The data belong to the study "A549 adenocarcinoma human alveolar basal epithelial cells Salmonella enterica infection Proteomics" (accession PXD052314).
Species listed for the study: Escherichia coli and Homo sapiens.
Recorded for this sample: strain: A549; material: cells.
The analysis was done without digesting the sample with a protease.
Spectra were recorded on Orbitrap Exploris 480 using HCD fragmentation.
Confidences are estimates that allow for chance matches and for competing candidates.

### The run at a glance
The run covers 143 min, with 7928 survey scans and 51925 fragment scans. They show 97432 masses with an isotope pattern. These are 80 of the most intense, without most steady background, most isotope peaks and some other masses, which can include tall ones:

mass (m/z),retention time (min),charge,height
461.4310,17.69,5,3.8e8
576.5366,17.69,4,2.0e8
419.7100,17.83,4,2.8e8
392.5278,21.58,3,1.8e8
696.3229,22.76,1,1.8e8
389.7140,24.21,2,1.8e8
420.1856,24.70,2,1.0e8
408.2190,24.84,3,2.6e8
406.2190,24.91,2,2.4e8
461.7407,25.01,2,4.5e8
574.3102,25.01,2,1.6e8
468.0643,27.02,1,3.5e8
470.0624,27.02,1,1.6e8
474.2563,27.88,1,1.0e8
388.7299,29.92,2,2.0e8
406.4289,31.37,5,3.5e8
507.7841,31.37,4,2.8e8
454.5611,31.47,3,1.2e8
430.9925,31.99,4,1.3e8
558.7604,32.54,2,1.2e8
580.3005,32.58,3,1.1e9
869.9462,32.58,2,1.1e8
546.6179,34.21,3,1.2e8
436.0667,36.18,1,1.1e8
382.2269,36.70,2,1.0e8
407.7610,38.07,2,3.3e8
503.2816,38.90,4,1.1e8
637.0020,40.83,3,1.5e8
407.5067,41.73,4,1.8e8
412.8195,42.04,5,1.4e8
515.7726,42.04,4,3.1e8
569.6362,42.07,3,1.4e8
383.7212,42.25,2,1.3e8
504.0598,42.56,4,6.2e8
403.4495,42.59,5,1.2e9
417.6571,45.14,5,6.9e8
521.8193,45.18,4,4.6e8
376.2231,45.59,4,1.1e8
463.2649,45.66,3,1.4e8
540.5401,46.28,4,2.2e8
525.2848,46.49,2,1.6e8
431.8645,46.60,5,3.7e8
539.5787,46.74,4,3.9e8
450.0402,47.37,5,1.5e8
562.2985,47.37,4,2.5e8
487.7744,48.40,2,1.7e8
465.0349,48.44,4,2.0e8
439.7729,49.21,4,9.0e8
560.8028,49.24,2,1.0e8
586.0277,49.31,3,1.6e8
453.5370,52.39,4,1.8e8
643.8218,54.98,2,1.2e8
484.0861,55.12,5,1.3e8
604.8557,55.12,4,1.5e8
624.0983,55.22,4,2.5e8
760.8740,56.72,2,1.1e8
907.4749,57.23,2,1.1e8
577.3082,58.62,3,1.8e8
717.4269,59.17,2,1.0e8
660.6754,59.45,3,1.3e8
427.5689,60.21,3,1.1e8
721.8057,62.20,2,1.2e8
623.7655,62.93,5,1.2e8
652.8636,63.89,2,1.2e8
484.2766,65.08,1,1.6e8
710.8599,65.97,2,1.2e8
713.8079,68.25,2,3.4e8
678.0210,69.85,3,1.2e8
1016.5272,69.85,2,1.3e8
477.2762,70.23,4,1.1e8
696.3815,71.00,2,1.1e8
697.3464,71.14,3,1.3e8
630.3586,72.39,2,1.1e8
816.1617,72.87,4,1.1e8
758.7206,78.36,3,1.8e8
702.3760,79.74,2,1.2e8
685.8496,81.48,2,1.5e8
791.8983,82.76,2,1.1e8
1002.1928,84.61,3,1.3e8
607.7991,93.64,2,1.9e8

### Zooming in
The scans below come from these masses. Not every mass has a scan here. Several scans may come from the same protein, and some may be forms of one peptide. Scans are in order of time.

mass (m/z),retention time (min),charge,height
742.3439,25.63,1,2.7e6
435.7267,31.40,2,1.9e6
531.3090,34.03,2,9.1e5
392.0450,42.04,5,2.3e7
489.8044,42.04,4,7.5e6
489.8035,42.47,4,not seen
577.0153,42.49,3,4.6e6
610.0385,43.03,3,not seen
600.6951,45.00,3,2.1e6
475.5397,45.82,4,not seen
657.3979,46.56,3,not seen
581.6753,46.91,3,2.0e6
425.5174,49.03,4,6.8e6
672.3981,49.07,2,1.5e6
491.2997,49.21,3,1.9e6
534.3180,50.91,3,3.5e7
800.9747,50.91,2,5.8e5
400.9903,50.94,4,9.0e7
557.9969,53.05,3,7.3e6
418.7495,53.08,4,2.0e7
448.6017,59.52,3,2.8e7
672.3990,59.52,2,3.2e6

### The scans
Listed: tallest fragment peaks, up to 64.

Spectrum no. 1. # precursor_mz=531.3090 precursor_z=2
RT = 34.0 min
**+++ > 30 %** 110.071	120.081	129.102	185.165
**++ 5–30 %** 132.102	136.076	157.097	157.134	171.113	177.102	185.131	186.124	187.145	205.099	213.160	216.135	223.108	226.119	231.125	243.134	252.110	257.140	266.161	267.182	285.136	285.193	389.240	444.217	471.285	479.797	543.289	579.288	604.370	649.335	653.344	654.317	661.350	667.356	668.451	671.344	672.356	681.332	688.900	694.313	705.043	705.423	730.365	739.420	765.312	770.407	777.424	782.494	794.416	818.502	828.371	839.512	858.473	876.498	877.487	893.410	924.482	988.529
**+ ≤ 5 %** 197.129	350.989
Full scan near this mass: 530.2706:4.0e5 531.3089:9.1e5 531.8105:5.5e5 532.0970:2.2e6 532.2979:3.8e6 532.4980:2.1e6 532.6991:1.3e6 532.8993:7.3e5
Peptide candidates: {"GKVKVGVNGFG": 0.99}
From: Glyceraldehyde-3-phosphate dehydrogenase (GAPDH, P04406)
Peak annotations: y2 +FG = 223.108 | y7 = 649.335 | y8 +K = 777.424 | y9 +V = 876.498 | b2 +GK = 186.124 | b3 +V = 285.193 | b7 = 668.451 | b8 +N = 782.494 | b9 +G = 839.512 | y2-18 = 205.099 | b3-18 = 267.182 | imm(F) = 120.081

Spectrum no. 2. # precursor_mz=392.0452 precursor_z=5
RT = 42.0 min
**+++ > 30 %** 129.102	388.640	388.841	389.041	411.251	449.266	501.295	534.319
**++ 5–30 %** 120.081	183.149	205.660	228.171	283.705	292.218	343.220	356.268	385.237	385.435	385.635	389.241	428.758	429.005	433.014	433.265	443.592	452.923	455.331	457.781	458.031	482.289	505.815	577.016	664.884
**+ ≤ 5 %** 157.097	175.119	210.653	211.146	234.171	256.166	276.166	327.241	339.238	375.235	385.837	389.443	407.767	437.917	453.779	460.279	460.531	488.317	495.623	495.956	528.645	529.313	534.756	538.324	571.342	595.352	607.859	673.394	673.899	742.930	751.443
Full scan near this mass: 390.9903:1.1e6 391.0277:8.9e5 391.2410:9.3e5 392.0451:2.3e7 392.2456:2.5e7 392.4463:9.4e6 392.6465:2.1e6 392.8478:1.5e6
Peptide candidates: {"KVKVGVNGFGRIGRLVTR": 0.99}
From: Glyceraldehyde-3-phosphate dehydrogenase (GAPDH, P04406)
Peak annotations: y1 +R = 175.119 | y2 +T = 276.166 | y3 +V = 375.235 | y4 +L = 488.317 | y7^2 +IGR = 407.767 | y9^3 +GR = 343.220 | y11^3 +GF = 411.251 | y12^2 +N = 673.394 | y12^3 = 449.266 | y13^3 +V = 482.289 | y14^2 +G = 751.443 | y14^3 = 501.295 | y15^3 +V = 534.319 | y16^3 +K = 577.016 | b2 +KV = 228.171 | b3 +K = 356.268 | b4 +V = 455.331 | y9-17^2 = 505.815 | y11-17^2 = 607.859 | y12-17^2 = 664.884 | y14-17^2 = 742.930 | b2-17 = 211.146 | b3-17 = 339.238 | p-17^5 = 388.640 | VG-28 internal = 129.102 | VG internal = 157.097 | VGV internal = 256.166 | VKV internal = 327.241 | imm(F) = 120.081 | p-17^5+i = 388.841 | p-17^5+2i = 389.041 | p-17^5+3i = 389.241 | y12^2+i = 673.899

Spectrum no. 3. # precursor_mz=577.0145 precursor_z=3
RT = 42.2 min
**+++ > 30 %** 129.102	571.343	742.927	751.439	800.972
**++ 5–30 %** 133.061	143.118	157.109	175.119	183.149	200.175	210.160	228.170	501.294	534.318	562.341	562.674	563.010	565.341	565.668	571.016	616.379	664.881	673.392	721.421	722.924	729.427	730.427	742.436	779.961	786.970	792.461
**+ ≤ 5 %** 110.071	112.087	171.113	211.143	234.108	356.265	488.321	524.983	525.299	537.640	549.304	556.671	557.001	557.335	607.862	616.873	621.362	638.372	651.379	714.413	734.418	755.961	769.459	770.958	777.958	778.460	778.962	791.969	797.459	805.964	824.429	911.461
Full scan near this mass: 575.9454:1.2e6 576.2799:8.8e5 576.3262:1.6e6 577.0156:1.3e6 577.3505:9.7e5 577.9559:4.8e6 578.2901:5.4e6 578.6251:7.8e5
Relative to scan 2, this peptide measures about 227.17 Da lighter. The peaks in common include scan 2's b2, y1, y4, y12^2, y14^2, y14^3 and y15^3.
Peptide candidates: {"KVGVNGFGRIGRLVTR": 0.90}
From: Glyceraldehyde-3-phosphate dehydrogenase (GAPDH, P04406)
Peak annotations: y1 +R = 175.119 | y4 +LVT = 488.321 | y11^2 = 616.379 | y12^2 +N = 673.392 | y13^2 +V = 722.924 | y14^2 +G = 751.439 | y14^3 = 501.294 | y15^2 +V = 800.972 | y15^3 = 534.318 | b2 +KV = 228.170 | b12^2 = 621.362 | b15^2 +LVT = 777.958 | y1-18 = 157.109 | y11-17^2 = 607.862 | y12-17^2 = 664.881 | y13-17^2 = 714.413 | y14-18^2 = 742.436 | y14-17^2 = 742.927 | y15-18^2 = 791.969 | y15-17^2 = 792.461 | b2-18 = 210.160 | b2-17 = 211.143 | b15-17^2 = 769.459 | a2 = 200.175 | p-18^3 = 571.016 | p-17^3 = 571.343 | IG-28 internal = 143.118 | IG internal = 171.113 | imm(R-17) = 112.087 | b15^2+i = 778.460 | b15^2+2i = 778.962

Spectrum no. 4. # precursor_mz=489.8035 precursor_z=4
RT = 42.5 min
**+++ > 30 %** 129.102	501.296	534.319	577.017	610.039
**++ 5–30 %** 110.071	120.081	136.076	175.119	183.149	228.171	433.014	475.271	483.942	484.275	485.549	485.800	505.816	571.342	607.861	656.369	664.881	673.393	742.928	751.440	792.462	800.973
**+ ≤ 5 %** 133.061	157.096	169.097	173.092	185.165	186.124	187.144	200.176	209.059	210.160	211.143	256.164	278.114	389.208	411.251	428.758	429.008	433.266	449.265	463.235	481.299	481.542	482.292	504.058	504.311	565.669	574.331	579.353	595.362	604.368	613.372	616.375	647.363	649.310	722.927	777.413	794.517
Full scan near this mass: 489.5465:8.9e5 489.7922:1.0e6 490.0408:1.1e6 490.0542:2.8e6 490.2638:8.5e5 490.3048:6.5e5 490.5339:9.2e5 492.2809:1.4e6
The same neutral mass as scan 2, at another charge and at about the same time. Recurring here: that scan's y11^3, y12^2, y12^3, y13^3, y14^2, y14^3, y15^3 and y16^3.
Peptide candidates: {"KVKVGVNGFGRIGRLVTR": 0.90}
From: Glyceraldehyde-3-phosphate dehydrogenase (GAPDH, P04406)
Peak annotations: y1 +R = 175.119 | y11^2 = 616.375 | y11^3 = 411.251 | y12^2 +N = 673.393 | y12^3 = 449.265 | y13^2 +V = 722.927 | y13^3 = 482.292 | y14^2 +G = 751.440 | y14^3 = 501.296 | y15^2 +V = 800.973 | y15^3 = 534.319 | y16^3 +K = 577.017 | y16^4 = 433.014 | y17^3 +V = 610.039 | b2 +KV = 228.171 | y9-17^2 = 505.816 | y10-17^2 = 579.353 | y11-17^2 = 607.861 | y12-17^2 = 664.881 | y14-17^2 = 742.928 | y15-17^2 = 792.462 | b2-18 = 210.160 | b2-17 = 211.143 | a2 = 200.176 | p-17^4 = 485.549 | VG-28 internal = 129.102 | VG internal = 157.096 | VGV internal = 256.164 | imm(F) = 120.081 | y16^4+i = 433.266 | p-17^4+i = 485.800

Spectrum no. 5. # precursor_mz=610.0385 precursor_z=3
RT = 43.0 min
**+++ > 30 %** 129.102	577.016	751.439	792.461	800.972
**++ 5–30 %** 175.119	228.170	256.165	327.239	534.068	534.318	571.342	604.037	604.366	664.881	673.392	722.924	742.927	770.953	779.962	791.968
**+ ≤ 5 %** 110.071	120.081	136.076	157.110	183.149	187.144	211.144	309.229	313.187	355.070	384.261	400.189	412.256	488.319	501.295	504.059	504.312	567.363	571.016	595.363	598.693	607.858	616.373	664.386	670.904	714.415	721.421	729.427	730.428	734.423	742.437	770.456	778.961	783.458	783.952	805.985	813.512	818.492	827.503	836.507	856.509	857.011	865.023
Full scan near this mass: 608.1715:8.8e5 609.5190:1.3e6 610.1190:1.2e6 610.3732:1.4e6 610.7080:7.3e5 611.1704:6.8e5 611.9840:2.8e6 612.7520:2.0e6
Relative to scan 3, this peptide measures about 99.07 Da heavier. The peaks in common include that scan's y4, y11^2, y12^2, y13^2, y14^2, y14^3, y15^2 and y15^3. Shifted by that mass, divided by the ion's charge: that scan's b2 to 327.239 (b3 here), b12^2 to 670.904 (b13^2 here), b15^2 to 827.503 (b16^2 here).
Peptide candidates: {"VKVGVNGFGRIGRLVTR": 0.99}
From: Glyceraldehyde-3-phosphate dehydrogenase (GAPDH, P04406)
Peak annotations: y1 +R = 175.119 | y4 +LVT = 488.319 | y11^2 = 616.373 | y12^2 +N = 673.392 | y13^2 +V = 722.924 | y14^2 +G = 751.439 | y14^3 = 501.295 | y15^2 +V = 800.972 | y15^3 = 534.318 | y16^2 +K = 865.023 | y16^3 = 577.016 | b2 +VK = 228.170 | b3 +V = 327.239 | b4 +G = 384.261 | b13^2 = 670.904 | b16^2 +LVT = 827.503 | y1-18 = 157.110 | y11-17^2 = 607.858 | y12-18^2 = 664.386 | y12-17^2 = 664.881 | y13-17^2 = 714.415 | y14-18^2 = 742.437 | y14-17^2 = 742.927 | y15-18^2 = 791.968 | y15-17^2 = 792.461 | y16-17^2 = 856.509 | b2-17 = 211.144 | b3-18 = 309.229 | b8-18 = 783.458 | b16-18^2 = 818.492 | p-18^3 = 604.037 | p-17^3 = 604.366 | VGV internal = 256.165 | imm(F) = 120.081 | y16-17^2+i = 857.011

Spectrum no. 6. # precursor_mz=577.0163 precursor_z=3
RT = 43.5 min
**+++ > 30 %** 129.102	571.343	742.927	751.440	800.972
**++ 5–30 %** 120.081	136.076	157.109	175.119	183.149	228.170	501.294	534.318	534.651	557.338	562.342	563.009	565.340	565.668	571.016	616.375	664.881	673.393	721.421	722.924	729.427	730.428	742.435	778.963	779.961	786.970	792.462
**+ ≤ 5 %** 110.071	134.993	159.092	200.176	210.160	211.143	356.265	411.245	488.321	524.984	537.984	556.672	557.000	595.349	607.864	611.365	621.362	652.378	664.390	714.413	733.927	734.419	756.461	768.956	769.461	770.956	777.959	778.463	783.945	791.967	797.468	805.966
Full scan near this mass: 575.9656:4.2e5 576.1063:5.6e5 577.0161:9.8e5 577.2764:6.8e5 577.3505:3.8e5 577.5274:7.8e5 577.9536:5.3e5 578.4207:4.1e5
Same precursor as scan 3. Shared peaks include that scan's y4, y11^2, y12^2, y13^2, y14^2, y14^3, y15^2 and y15^3.
Peptide candidates: {"KVGVNGFGRIGRLVTR": 0.90}
From: Glyceraldehyde-3-phosphate dehydrogenase (GAPDH, P04406)
Peak annotations: y1 +R = 175.119 | y4 +LVT = 488.321 | y11^2 = 616.375 | y12^2 +N = 673.393 | y13^2 +V = 722.924 | y14^2 +G = 751.440 | y14^3 = 501.294 | y15^2 +V = 800.972 | y15^3 = 534.318 | b2 +KV = 228.170 | b12^2 = 621.362 | b15^2 +LVT = 777.959 | y1-18 = 157.109 | y11-17^2 = 607.864 | y12-18^2 = 664.390 | y12-17^2 = 664.881 | y13-17^2 = 714.413 | y14-18^2 = 742.435 | y14-17^2 = 742.927 | y15-18^2 = 791.967 | y15-17^2 = 792.462 | b2-18 = 210.160 | b2-17 = 211.143 | b15-18^2 = 768.956 | b15-17^2 = 769.461 | a2 = 200.176 | p-18^3 = 571.016 | p-17^3 = 571.343 | imm(F) = 120.081 | y15^3+i = 534.651 | b15^2+i = 778.463 | b15^2+2i = 778.963

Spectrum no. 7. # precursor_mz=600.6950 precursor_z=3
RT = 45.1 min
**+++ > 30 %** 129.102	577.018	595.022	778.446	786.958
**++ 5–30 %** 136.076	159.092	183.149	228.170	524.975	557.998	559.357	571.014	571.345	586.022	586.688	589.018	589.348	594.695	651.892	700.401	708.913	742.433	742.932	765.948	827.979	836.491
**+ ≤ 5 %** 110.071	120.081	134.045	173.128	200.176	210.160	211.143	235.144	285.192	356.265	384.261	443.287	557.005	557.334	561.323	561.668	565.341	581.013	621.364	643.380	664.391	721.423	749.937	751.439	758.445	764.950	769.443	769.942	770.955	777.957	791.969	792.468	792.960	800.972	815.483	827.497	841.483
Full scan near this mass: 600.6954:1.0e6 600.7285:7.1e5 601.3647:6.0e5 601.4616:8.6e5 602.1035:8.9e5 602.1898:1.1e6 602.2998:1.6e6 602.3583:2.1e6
Relative to scan 6, the neutral mass is about 71.04 Da heavier. The peaks in common include that scan's b2 and b12^2. Moved by the same mass, divided by the ion's charge: scan 6's y4 to 559.357 (y5 here), y11^2 to 651.892 (y12^2 here), y12^2 to 708.913 (y13^2 here), y13^2 to 758.445 (y14^2 here), y14^2 to 786.958 (y15^2 here).
Peptide candidates: {"KVGVNGFGRIGRLVTRA": 0.99}
From: Glyceraldehyde-3-phosphate dehydrogenase (GAPDH, P04406)
Peak annotations: y5 = 559.357 | y8^2 +IGR = 443.287 | y12^2 = 651.892 | y13^2 +N = 708.913 | y14^2 +V = 758.445 | y15^2 +G = 786.958 | y15^3 = 524.975 | y16^2 +V = 836.491 | y16^3 = 557.998 | b2 +KV = 228.170 | b3 +G = 285.192 | b4 +V = 384.261 | b12^2 = 621.364 | y12-17^2 = 643.380 | y13-17^2 = 700.401 | y14-17^2 = 749.937 | y15-17^2 = 778.446 | y16-17^2 = 827.979 | b2-18 = 210.160 | b2-17 = 211.143 | a2 = 200.176 | a4 = 356.265 | p-18^3 = 594.695 | p-17^3 = 595.022 | imm(F) = 120.081

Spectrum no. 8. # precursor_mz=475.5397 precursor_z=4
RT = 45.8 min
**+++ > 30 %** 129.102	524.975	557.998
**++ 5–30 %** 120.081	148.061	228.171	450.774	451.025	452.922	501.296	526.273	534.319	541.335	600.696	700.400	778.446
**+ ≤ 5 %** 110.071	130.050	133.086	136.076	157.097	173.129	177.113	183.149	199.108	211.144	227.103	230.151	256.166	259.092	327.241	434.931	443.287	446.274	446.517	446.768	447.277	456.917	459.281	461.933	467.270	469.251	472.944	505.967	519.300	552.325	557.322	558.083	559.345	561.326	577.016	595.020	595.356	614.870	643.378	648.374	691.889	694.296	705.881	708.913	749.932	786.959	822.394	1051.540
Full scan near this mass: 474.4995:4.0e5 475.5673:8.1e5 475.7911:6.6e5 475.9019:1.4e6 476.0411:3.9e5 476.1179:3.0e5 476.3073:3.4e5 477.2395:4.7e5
Against scan 5, the neutral mass is about 71.04 Da heavier. The peaks in common include that scan's b2 and b3. Shifted by that mass, divided by the ion's charge: scan 5's y12^2 to 708.913 (y13^2 here), y14^2 to 786.959 (y15^2 here), y14^3 to 524.975 (y15^3 here), y15^3 to 557.998 (y16^3 here), y16^3 to 600.696 (y17^3 here).
Peptide candidates: {"VKVGVNGFGRIGRLVTRA": 0.90}
From: Glyceraldehyde-3-phosphate dehydrogenase (GAPDH, P04406)
Peak annotations: y4 = 446.274 | y8^2 = 443.287 | y12^3 = 434.931 | y13^2 +N = 708.913 | y13^3 = 472.944 | y14^3 +V = 505.967 | y15^2 +G = 786.959 | y15^3 = 524.975 | y16^3 +V = 557.998 | y17^3 +K = 600.696 | y17^4 = 450.774 | b2 +VK = 228.171 | b3 +V = 327.241 | y10-17^2 = 541.335 | y11-17^2 = 614.870 | y12-17^2 = 643.378 | y13-17^2 = 700.400 | y14-17^2 = 749.932 | y15-17^2 = 778.446 | b2-17 = 211.144 | VG-28 internal = 129.102 | VG internal = 157.097 | VGV internal = 256.166 | imm(F) = 120.081 | y17^4+i = 451.025

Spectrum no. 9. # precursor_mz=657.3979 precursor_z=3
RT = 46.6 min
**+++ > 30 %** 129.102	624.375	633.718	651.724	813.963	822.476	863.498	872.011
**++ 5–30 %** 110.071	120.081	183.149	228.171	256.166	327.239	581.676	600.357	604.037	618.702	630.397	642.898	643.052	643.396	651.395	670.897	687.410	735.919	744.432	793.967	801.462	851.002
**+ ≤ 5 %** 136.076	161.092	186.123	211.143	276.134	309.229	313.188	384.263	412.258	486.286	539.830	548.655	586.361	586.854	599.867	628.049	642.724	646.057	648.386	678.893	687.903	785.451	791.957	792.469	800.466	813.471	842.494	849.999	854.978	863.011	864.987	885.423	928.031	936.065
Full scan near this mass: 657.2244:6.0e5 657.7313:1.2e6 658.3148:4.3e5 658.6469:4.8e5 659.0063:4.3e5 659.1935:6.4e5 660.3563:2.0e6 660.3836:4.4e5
Against scan 8, this peptide measures about 71.04 Da heavier. The peaks in common include that scan's b2 and b3. Shifted by that mass, divided by the ion's charge: that scan's y13^2 to 744.432 (y14^2 here), y15^2 to 822.476 (y16^2 here), y15^3 to 548.655 (y16^3 here), y16^3 to 581.676 (y17^3 here), y17^3 to 624.375 (y18^3 here).
Peptide candidates: {"VKVGVNGFGRIGRLVTRAA": 0.99}
From: Glyceraldehyde-3-phosphate dehydrogenase (GAPDH, P04406)
Peak annotations: y2 +AA = 161.092 | y6 = 630.397 | y13^2 = 687.410 | y14^2 +N = 744.432 | y15^2 +V = 793.967 | y16^2 +G = 822.476 | y16^3 = 548.655 | y17^2 +V = 872.011 | y17^3 = 581.676 | y18^2 +K = 936.065 | y18^3 = 624.375 | b2 +VK = 228.171 | b3 +V = 327.239 | b4 +G = 384.263 | b8 = 801.462 | b13^2 = 670.897 | y13-17^2 = 678.893 | y14-17^2 = 735.919 | y15-17^2 = 785.451 | y16-18^2 = 813.471 | y16-17^2 = 813.963 | y17-18^2 = 863.011 | y17-17^2 = 863.498 | b2-17 = 211.143 | b3-18 = 309.229 | p-18^3 = 651.395 | p-17^3 = 651.724 | VGV internal = 256.166 | imm(F) = 120.081

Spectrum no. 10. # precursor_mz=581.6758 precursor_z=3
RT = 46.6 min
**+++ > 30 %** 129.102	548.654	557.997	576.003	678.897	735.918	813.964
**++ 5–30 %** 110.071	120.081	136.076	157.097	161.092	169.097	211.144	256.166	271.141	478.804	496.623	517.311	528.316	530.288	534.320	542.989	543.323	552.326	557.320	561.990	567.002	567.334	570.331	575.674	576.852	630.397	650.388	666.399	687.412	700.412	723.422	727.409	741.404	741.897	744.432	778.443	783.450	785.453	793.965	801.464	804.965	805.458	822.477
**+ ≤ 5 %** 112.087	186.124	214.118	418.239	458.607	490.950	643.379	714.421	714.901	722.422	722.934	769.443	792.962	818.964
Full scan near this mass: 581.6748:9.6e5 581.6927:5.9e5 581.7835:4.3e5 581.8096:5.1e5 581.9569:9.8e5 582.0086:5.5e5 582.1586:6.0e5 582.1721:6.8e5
Relative to scan 9, the neutral mass is about 227.17 Da lighter. Recurring here: that scan's y2, y6, y13^2, y14^2, y15^2, y16^2 and y16^3. Moved by the same mass, divided by the ion's charge: scan 9's b4 to 157.097 (b2 here), b13^2 to 557.320 (b11^2 here).
Peptide candidates: {"VGVNGFGRIGRLVTRAA": 0.99}
From: Glyceraldehyde-3-phosphate dehydrogenase (GAPDH, P04406)
Peak annotations: y2 +AA = 161.092 | y4 +TR = 418.239 | y5 +V = 517.311 | y6 +L = 630.397 | y9^2 +IGR = 478.804 | y13^2 = 687.412 | y14^2 +N = 744.432 | y14^3 = 496.623 | y15^2 +V = 793.965 | y16^2 +G = 822.477 | y16^3 = 548.654 | b2 +VG = 157.097 | b3 +V = 256.166 | b11^2 = 557.320 | y11-17^2 = 576.852 | y12-17^2 = 650.388 | y13-17^2 = 678.897 | y14-17^2 = 735.918 | y15-17^2 = 785.453 | y16-17^2 = 813.964 | b15-17^2 = 783.450 | a2 = 129.102 | p-18^3 = 575.674 | p-17^3 = 576.003 | VN-28 internal = 186.124 | VN internal = 214.118 | GVN internal = 271.141 | imm(R-17) = 112.087 | imm(F) = 120.081

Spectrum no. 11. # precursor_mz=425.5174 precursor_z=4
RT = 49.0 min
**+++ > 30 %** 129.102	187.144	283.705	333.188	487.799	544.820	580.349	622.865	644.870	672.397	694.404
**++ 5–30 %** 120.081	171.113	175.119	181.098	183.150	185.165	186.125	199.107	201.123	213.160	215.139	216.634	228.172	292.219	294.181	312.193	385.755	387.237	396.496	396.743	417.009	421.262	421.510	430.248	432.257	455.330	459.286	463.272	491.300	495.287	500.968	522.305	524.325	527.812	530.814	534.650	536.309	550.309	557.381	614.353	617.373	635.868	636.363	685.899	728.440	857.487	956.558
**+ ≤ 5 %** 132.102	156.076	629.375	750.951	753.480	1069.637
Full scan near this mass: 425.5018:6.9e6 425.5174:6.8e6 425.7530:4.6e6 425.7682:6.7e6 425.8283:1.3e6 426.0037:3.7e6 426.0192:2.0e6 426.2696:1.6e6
Relative to scan 4, this peptide measures about 257.14 Da lighter. The peaks in common include scan 4's b2. Moved by the same mass, divided by the ion's charge: that scan's y11^2 to 487.799 (y9^2 here), y12^2 to 544.820 (y10^2 here), y14^2 to 622.865 (y12^2 here), y15^2 to 672.397 (y13^2 here), y16^3 to 491.300 (y14^3 here).
Peptide candidates: {"KVKVGVNGFGRIGRLV": 0.99}
From: Glyceraldehyde-3-phosphate dehydrogenase (GAPDH, P04406)
Peak annotations: y5 = 557.381 | y7^2 +GR = 385.755 | y8^2 +F = 459.286 | y9^2 +G = 487.799 | y10^2 +N = 544.820 | y12^2 +GV = 622.865 | y13^2 +V = 672.397 | y14^3 +K = 491.300 | y15^3 +V = 524.325 | b2 +KV = 228.172 | b4 +KV = 455.330 | y2-18 = 213.160 | y7-17 = 753.480 | y10-17^2 = 536.309 | y12-17^2 = 614.353 | p-17^4 = 421.262 | imm(F) = 120.081 | p-17^4+i = 421.510
Likely also present: PTLVEVSRSLGKVGTR, 4+, precursor 425.50. Ions: y1 = 175.119 | b2 = 199.107 | b3 = 312.193 | y3 = 333.188 | y4 = 432.257 | y6 = 617.373

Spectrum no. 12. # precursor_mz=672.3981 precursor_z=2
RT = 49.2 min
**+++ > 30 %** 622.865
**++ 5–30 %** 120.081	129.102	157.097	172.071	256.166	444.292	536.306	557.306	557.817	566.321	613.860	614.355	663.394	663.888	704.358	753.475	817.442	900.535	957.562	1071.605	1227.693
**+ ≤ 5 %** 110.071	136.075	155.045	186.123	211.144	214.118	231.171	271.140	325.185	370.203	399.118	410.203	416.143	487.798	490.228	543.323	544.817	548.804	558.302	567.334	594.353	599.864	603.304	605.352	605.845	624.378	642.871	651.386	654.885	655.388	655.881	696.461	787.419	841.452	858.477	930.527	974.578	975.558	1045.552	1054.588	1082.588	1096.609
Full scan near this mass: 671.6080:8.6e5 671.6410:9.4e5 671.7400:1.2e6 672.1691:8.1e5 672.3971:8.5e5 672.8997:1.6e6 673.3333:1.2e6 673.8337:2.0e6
Relative to scan 11, this peptide measures about 355.26 Da lighter. Shared peaks include that scan's y9^2, y10^2 and y12^2.
Peptide candidates: {"VGVNGFGRIGRLV": 0.99}
From: Glyceraldehyde-3-phosphate dehydrogenase (GAPDH, P04406)
Peak annotations: y2 +LV = 231.171 | y4 +GR = 444.292 | y9 = 974.578 | y9^2 = 487.798 | y10^2 +N = 544.817 | y11^2 +V = 594.353 | y12^2 +G = 622.865 | b2 +VG = 157.097 | b3 +V = 256.166 | b4 +N = 370.203 | b8 = 787.419 | b12^2 = 613.860 | y7-17 = 753.475 | y8-17 = 900.535 | y9-17 = 957.562 | y10-17 = 1071.605 | y10-17^2 = 536.306 | y12-17 = 1227.693 | y12-17^2 = 614.355 | b5-17 = 410.203 | b11-17 = 1096.609 | b11-17^2 = 548.804 | b12-17^2 = 605.352 | a2 = 129.102 | p-18^2 = 663.394 | p-17^2 = 663.888 | VN-28 internal = 186.123 | VN internal = 214.118 | GVN internal = 271.140 | imm(F) = 120.081
Likely also present: GNEDIITLRAED, 2+, precursor 673.33. Ions: b2 = 172.071 | b4 = 416.143 | y4 = 490.228 | y6 = 704.358 | y7 = 817.442 | y8 = 930.527 | y9 = 1045.552

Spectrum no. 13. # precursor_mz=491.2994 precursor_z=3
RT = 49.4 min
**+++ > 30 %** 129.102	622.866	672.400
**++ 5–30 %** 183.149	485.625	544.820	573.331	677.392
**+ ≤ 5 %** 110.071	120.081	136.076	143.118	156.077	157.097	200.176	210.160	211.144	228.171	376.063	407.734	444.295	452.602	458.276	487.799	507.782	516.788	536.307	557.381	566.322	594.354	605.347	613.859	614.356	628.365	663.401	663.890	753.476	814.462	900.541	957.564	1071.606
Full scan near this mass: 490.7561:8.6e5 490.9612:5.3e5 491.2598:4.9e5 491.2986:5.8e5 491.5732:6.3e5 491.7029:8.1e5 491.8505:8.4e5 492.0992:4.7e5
Against scan 12, this peptide measures about 128.09 Da heavier. Shared peaks include scan 12's y4, y9^2, y10^2, y11^2 and y12^2.
Peptide candidates: {"KVGVNGFGRIGRLV": 0.99}
From: Glyceraldehyde-3-phosphate dehydrogenase (GAPDH, P04406)
Peak annotations: y4 = 444.295 | y5 +I = 557.381 | y9^2 = 487.799 | y10^2 +N = 544.820 | y11^2 +V = 594.354 | y12^2 +G = 622.866 | y13^2 +V = 672.400 | b2 +KV = 228.171 | y7-17 = 753.476 | y8-17 = 900.541 | y9-17 = 957.564 | y10-17 = 1071.606 | y10-17^2 = 536.307 | y12-17^2 = 614.356 | y13-17^2 = 663.890 | b2-18 = 210.160 | b2-17 = 211.144 | a2 = 200.176 | p-17^3 = 485.625 | VG-28 internal = 129.102 | VG internal = 157.097 | imm(F) = 120.081

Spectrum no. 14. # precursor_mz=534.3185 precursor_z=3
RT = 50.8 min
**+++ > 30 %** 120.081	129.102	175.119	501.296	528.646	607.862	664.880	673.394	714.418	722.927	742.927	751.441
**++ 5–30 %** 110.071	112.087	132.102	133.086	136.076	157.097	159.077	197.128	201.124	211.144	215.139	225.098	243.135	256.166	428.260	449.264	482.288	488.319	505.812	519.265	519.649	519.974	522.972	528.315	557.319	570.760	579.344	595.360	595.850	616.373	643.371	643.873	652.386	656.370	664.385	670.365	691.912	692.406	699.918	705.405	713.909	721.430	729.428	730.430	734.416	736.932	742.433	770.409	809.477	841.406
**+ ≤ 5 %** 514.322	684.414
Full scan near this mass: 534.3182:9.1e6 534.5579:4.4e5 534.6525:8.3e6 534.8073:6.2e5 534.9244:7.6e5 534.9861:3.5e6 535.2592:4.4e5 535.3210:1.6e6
Compared with scan 3, this peptide measures about 128.09 Da lighter. Shared peaks include scan 3's y1, y4, y11^2, y12^2, y13^2, y14^2 and y14^3. Moved by the same mass, divided by the ion's charge: that scan's b12^2 to 557.319 (b11^2 here), b15^2 to 713.909 (b14^2 here).
Peptide candidates: {"VGVNGFGRIGRLVTR": 0.99}
From: Glyceraldehyde-3-phosphate dehydrogenase (GAPDH, P04406)
Peak annotations: y1 +R = 175.119 | y4 +LVT = 488.319 | y9^2 = 514.322 | y11^2 +GF = 616.373 | y12^2 +N = 673.394 | y12^3 = 449.264 | y13^2 +V = 722.927 | y13^3 = 482.288 | y14^2 +G = 751.441 | y14^3 = 501.296 | b2 +VG = 157.097 | b3 +V = 256.166 | b11^2 = 557.319 | b14^2 +LVT = 713.909 | y6-17 = 684.414 | y9-17^2 = 505.812 | y10-17^2 = 579.344 | y11-17^2 = 607.862 | y12-18^2 = 664.385 | y12-17^2 = 664.880 | y13-17^2 = 714.418 | y14-18^2 = 742.433 | y14-17^2 = 742.927 | b14-17^2 = 705.405 | a2 = 129.102 | p-18^3 = 528.315 | p-17^3 = 528.646 | VT internal = 201.124 | imm(R-17) = 112.087 | imm(F) = 120.081

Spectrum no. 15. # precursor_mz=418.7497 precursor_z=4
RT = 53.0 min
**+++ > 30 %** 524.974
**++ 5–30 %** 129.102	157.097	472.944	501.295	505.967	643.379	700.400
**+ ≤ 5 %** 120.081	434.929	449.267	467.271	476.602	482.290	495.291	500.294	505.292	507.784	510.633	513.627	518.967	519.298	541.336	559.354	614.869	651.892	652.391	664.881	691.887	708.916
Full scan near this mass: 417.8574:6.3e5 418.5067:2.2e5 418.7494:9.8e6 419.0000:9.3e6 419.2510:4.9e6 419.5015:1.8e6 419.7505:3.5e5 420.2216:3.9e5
Against scan 10, the neutral mass is about 71.04 Da lighter. Recurring here: scan 10's b2. Moved by the same mass, divided by the ion's charge: that scan's y6 to 559.354 (y5 here), y13^2 to 651.892 (y12^2 here), y14^2 to 708.916 (y13^2 here), y14^3 to 472.944 (y13^3 here), y16^3 to 524.974 (y15^3 here).
Peptide candidates: {"VGVNGFGRIGRLVTRA": 0.90}
From: Glyceraldehyde-3-phosphate dehydrogenase (GAPDH, P04406)
Peak annotations: y5 = 559.354 | y12^2 = 651.892 | y12^3 = 434.929 | y13^2 +N = 708.916 | y13^3 = 472.944 | y14^3 +V = 505.967 | y15^3 +G = 524.974 | b2 +VG = 157.097 | y11-17^2 = 614.869 | y12-17^2 = 643.379 | y13-17^2 = 700.400 | a2 = 129.102 | imm(F) = 120.081 | y12^2+i = 652.391

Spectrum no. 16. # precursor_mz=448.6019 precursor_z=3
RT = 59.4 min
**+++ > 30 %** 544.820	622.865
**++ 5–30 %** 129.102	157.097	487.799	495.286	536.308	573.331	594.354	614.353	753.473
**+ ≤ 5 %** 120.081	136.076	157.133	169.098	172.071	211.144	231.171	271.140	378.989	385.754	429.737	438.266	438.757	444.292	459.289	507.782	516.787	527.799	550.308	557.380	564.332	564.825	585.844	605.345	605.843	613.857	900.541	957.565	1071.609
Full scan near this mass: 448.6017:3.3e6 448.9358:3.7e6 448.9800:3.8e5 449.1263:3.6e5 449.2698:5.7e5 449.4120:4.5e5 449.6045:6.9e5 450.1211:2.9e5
The same neutral mass as scan 12, at another charge, but 10 min later. The peaks in common include scan 12's b2, b12^2, y2, y4, y9^2, y10^2, y11^2 and y12^2.
Peptide candidates: {"VGVNGFGRIGRLV": 0.99}
From: Glyceraldehyde-3-phosphate dehydrogenase (GAPDH, P04406)
Peak annotations: y2 +LV = 231.171 | y4 +GR = 444.292 | y5 +I = 557.380 | y7^2 +GR = 385.754 | y8^2 +F = 459.289 | y9^2 +G = 487.799 | y10^2 +N = 544.820 | y11^2 +V = 594.354 | y12^2 +G = 622.865 | b2 +VG = 157.097 | b12^2 = 613.857 | y7-17 = 753.473 | y8-17 = 900.541 | y9-17 = 957.565 | y10-17 = 1071.609 | y10-17^2 = 536.308 | y11-17^2 = 585.844 | y12-17^2 = 614.353 | b12-17^2 = 605.345 | a2 = 129.102 | NG internal = 172.071 | GVN internal = 271.140 | imm(F) = 120.081 | b12-17^2+i = 605.843

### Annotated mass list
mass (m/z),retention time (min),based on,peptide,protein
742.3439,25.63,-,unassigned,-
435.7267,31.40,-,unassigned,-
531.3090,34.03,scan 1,GKVKVGVNGFG,GAPDH
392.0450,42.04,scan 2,KVKVGVNGFGRIGRLVTR,GAPDH
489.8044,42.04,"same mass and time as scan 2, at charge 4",KVKVGVNGFGRIGRLVTR,GAPDH
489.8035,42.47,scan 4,KVKVGVNGFGRIGRLVTR,GAPDH
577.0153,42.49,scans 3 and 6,KVGVNGFGRIGRLVTR,GAPDH
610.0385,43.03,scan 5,VKVGVNGFGRIGRLVTR,GAPDH
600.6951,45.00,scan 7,KVGVNGFGRIGRLVTRA,GAPDH
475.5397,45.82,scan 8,VKVGVNGFGRIGRLVTRA,GAPDH
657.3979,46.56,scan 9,VKVGVNGFGRIGRLVTRAA,GAPDH
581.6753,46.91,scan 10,VGVNGFGRIGRLVTRAA,GAPDH
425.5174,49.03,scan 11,KVKVGVNGFGRIGRLV,GAPDH
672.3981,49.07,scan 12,VGVNGFGRIGRLV,GAPDH
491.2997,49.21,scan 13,KVGVNGFGRIGRLV,GAPDH
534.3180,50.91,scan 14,VGVNGFGRIGRLVTR,GAPDH
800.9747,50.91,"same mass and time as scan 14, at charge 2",VGVNGFGRIGRLVTR,GAPDH
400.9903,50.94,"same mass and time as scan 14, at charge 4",VGVNGFGRIGRLVTR,GAPDH
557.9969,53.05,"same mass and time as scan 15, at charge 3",VGVNGFGRIGRLVTRA,GAPDH
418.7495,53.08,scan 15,VGVNGFGRIGRLVTRA,GAPDH
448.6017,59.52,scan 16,VGVNGFGRIGRLV,GAPDH
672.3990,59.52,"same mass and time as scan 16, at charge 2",VGVNGFGRIGRLV,GAPDH

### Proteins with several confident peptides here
- Scans 1, 2, 3, 4, 5, 6, 7, 8, 9, 10, 11, 12, 13, 14, 15 and 16: 13 peptides of Glyceraldehyde-3-phosphate dehydrogenase (GAPDH, P04406). These scans cover residues 2-22 of its 335 residues.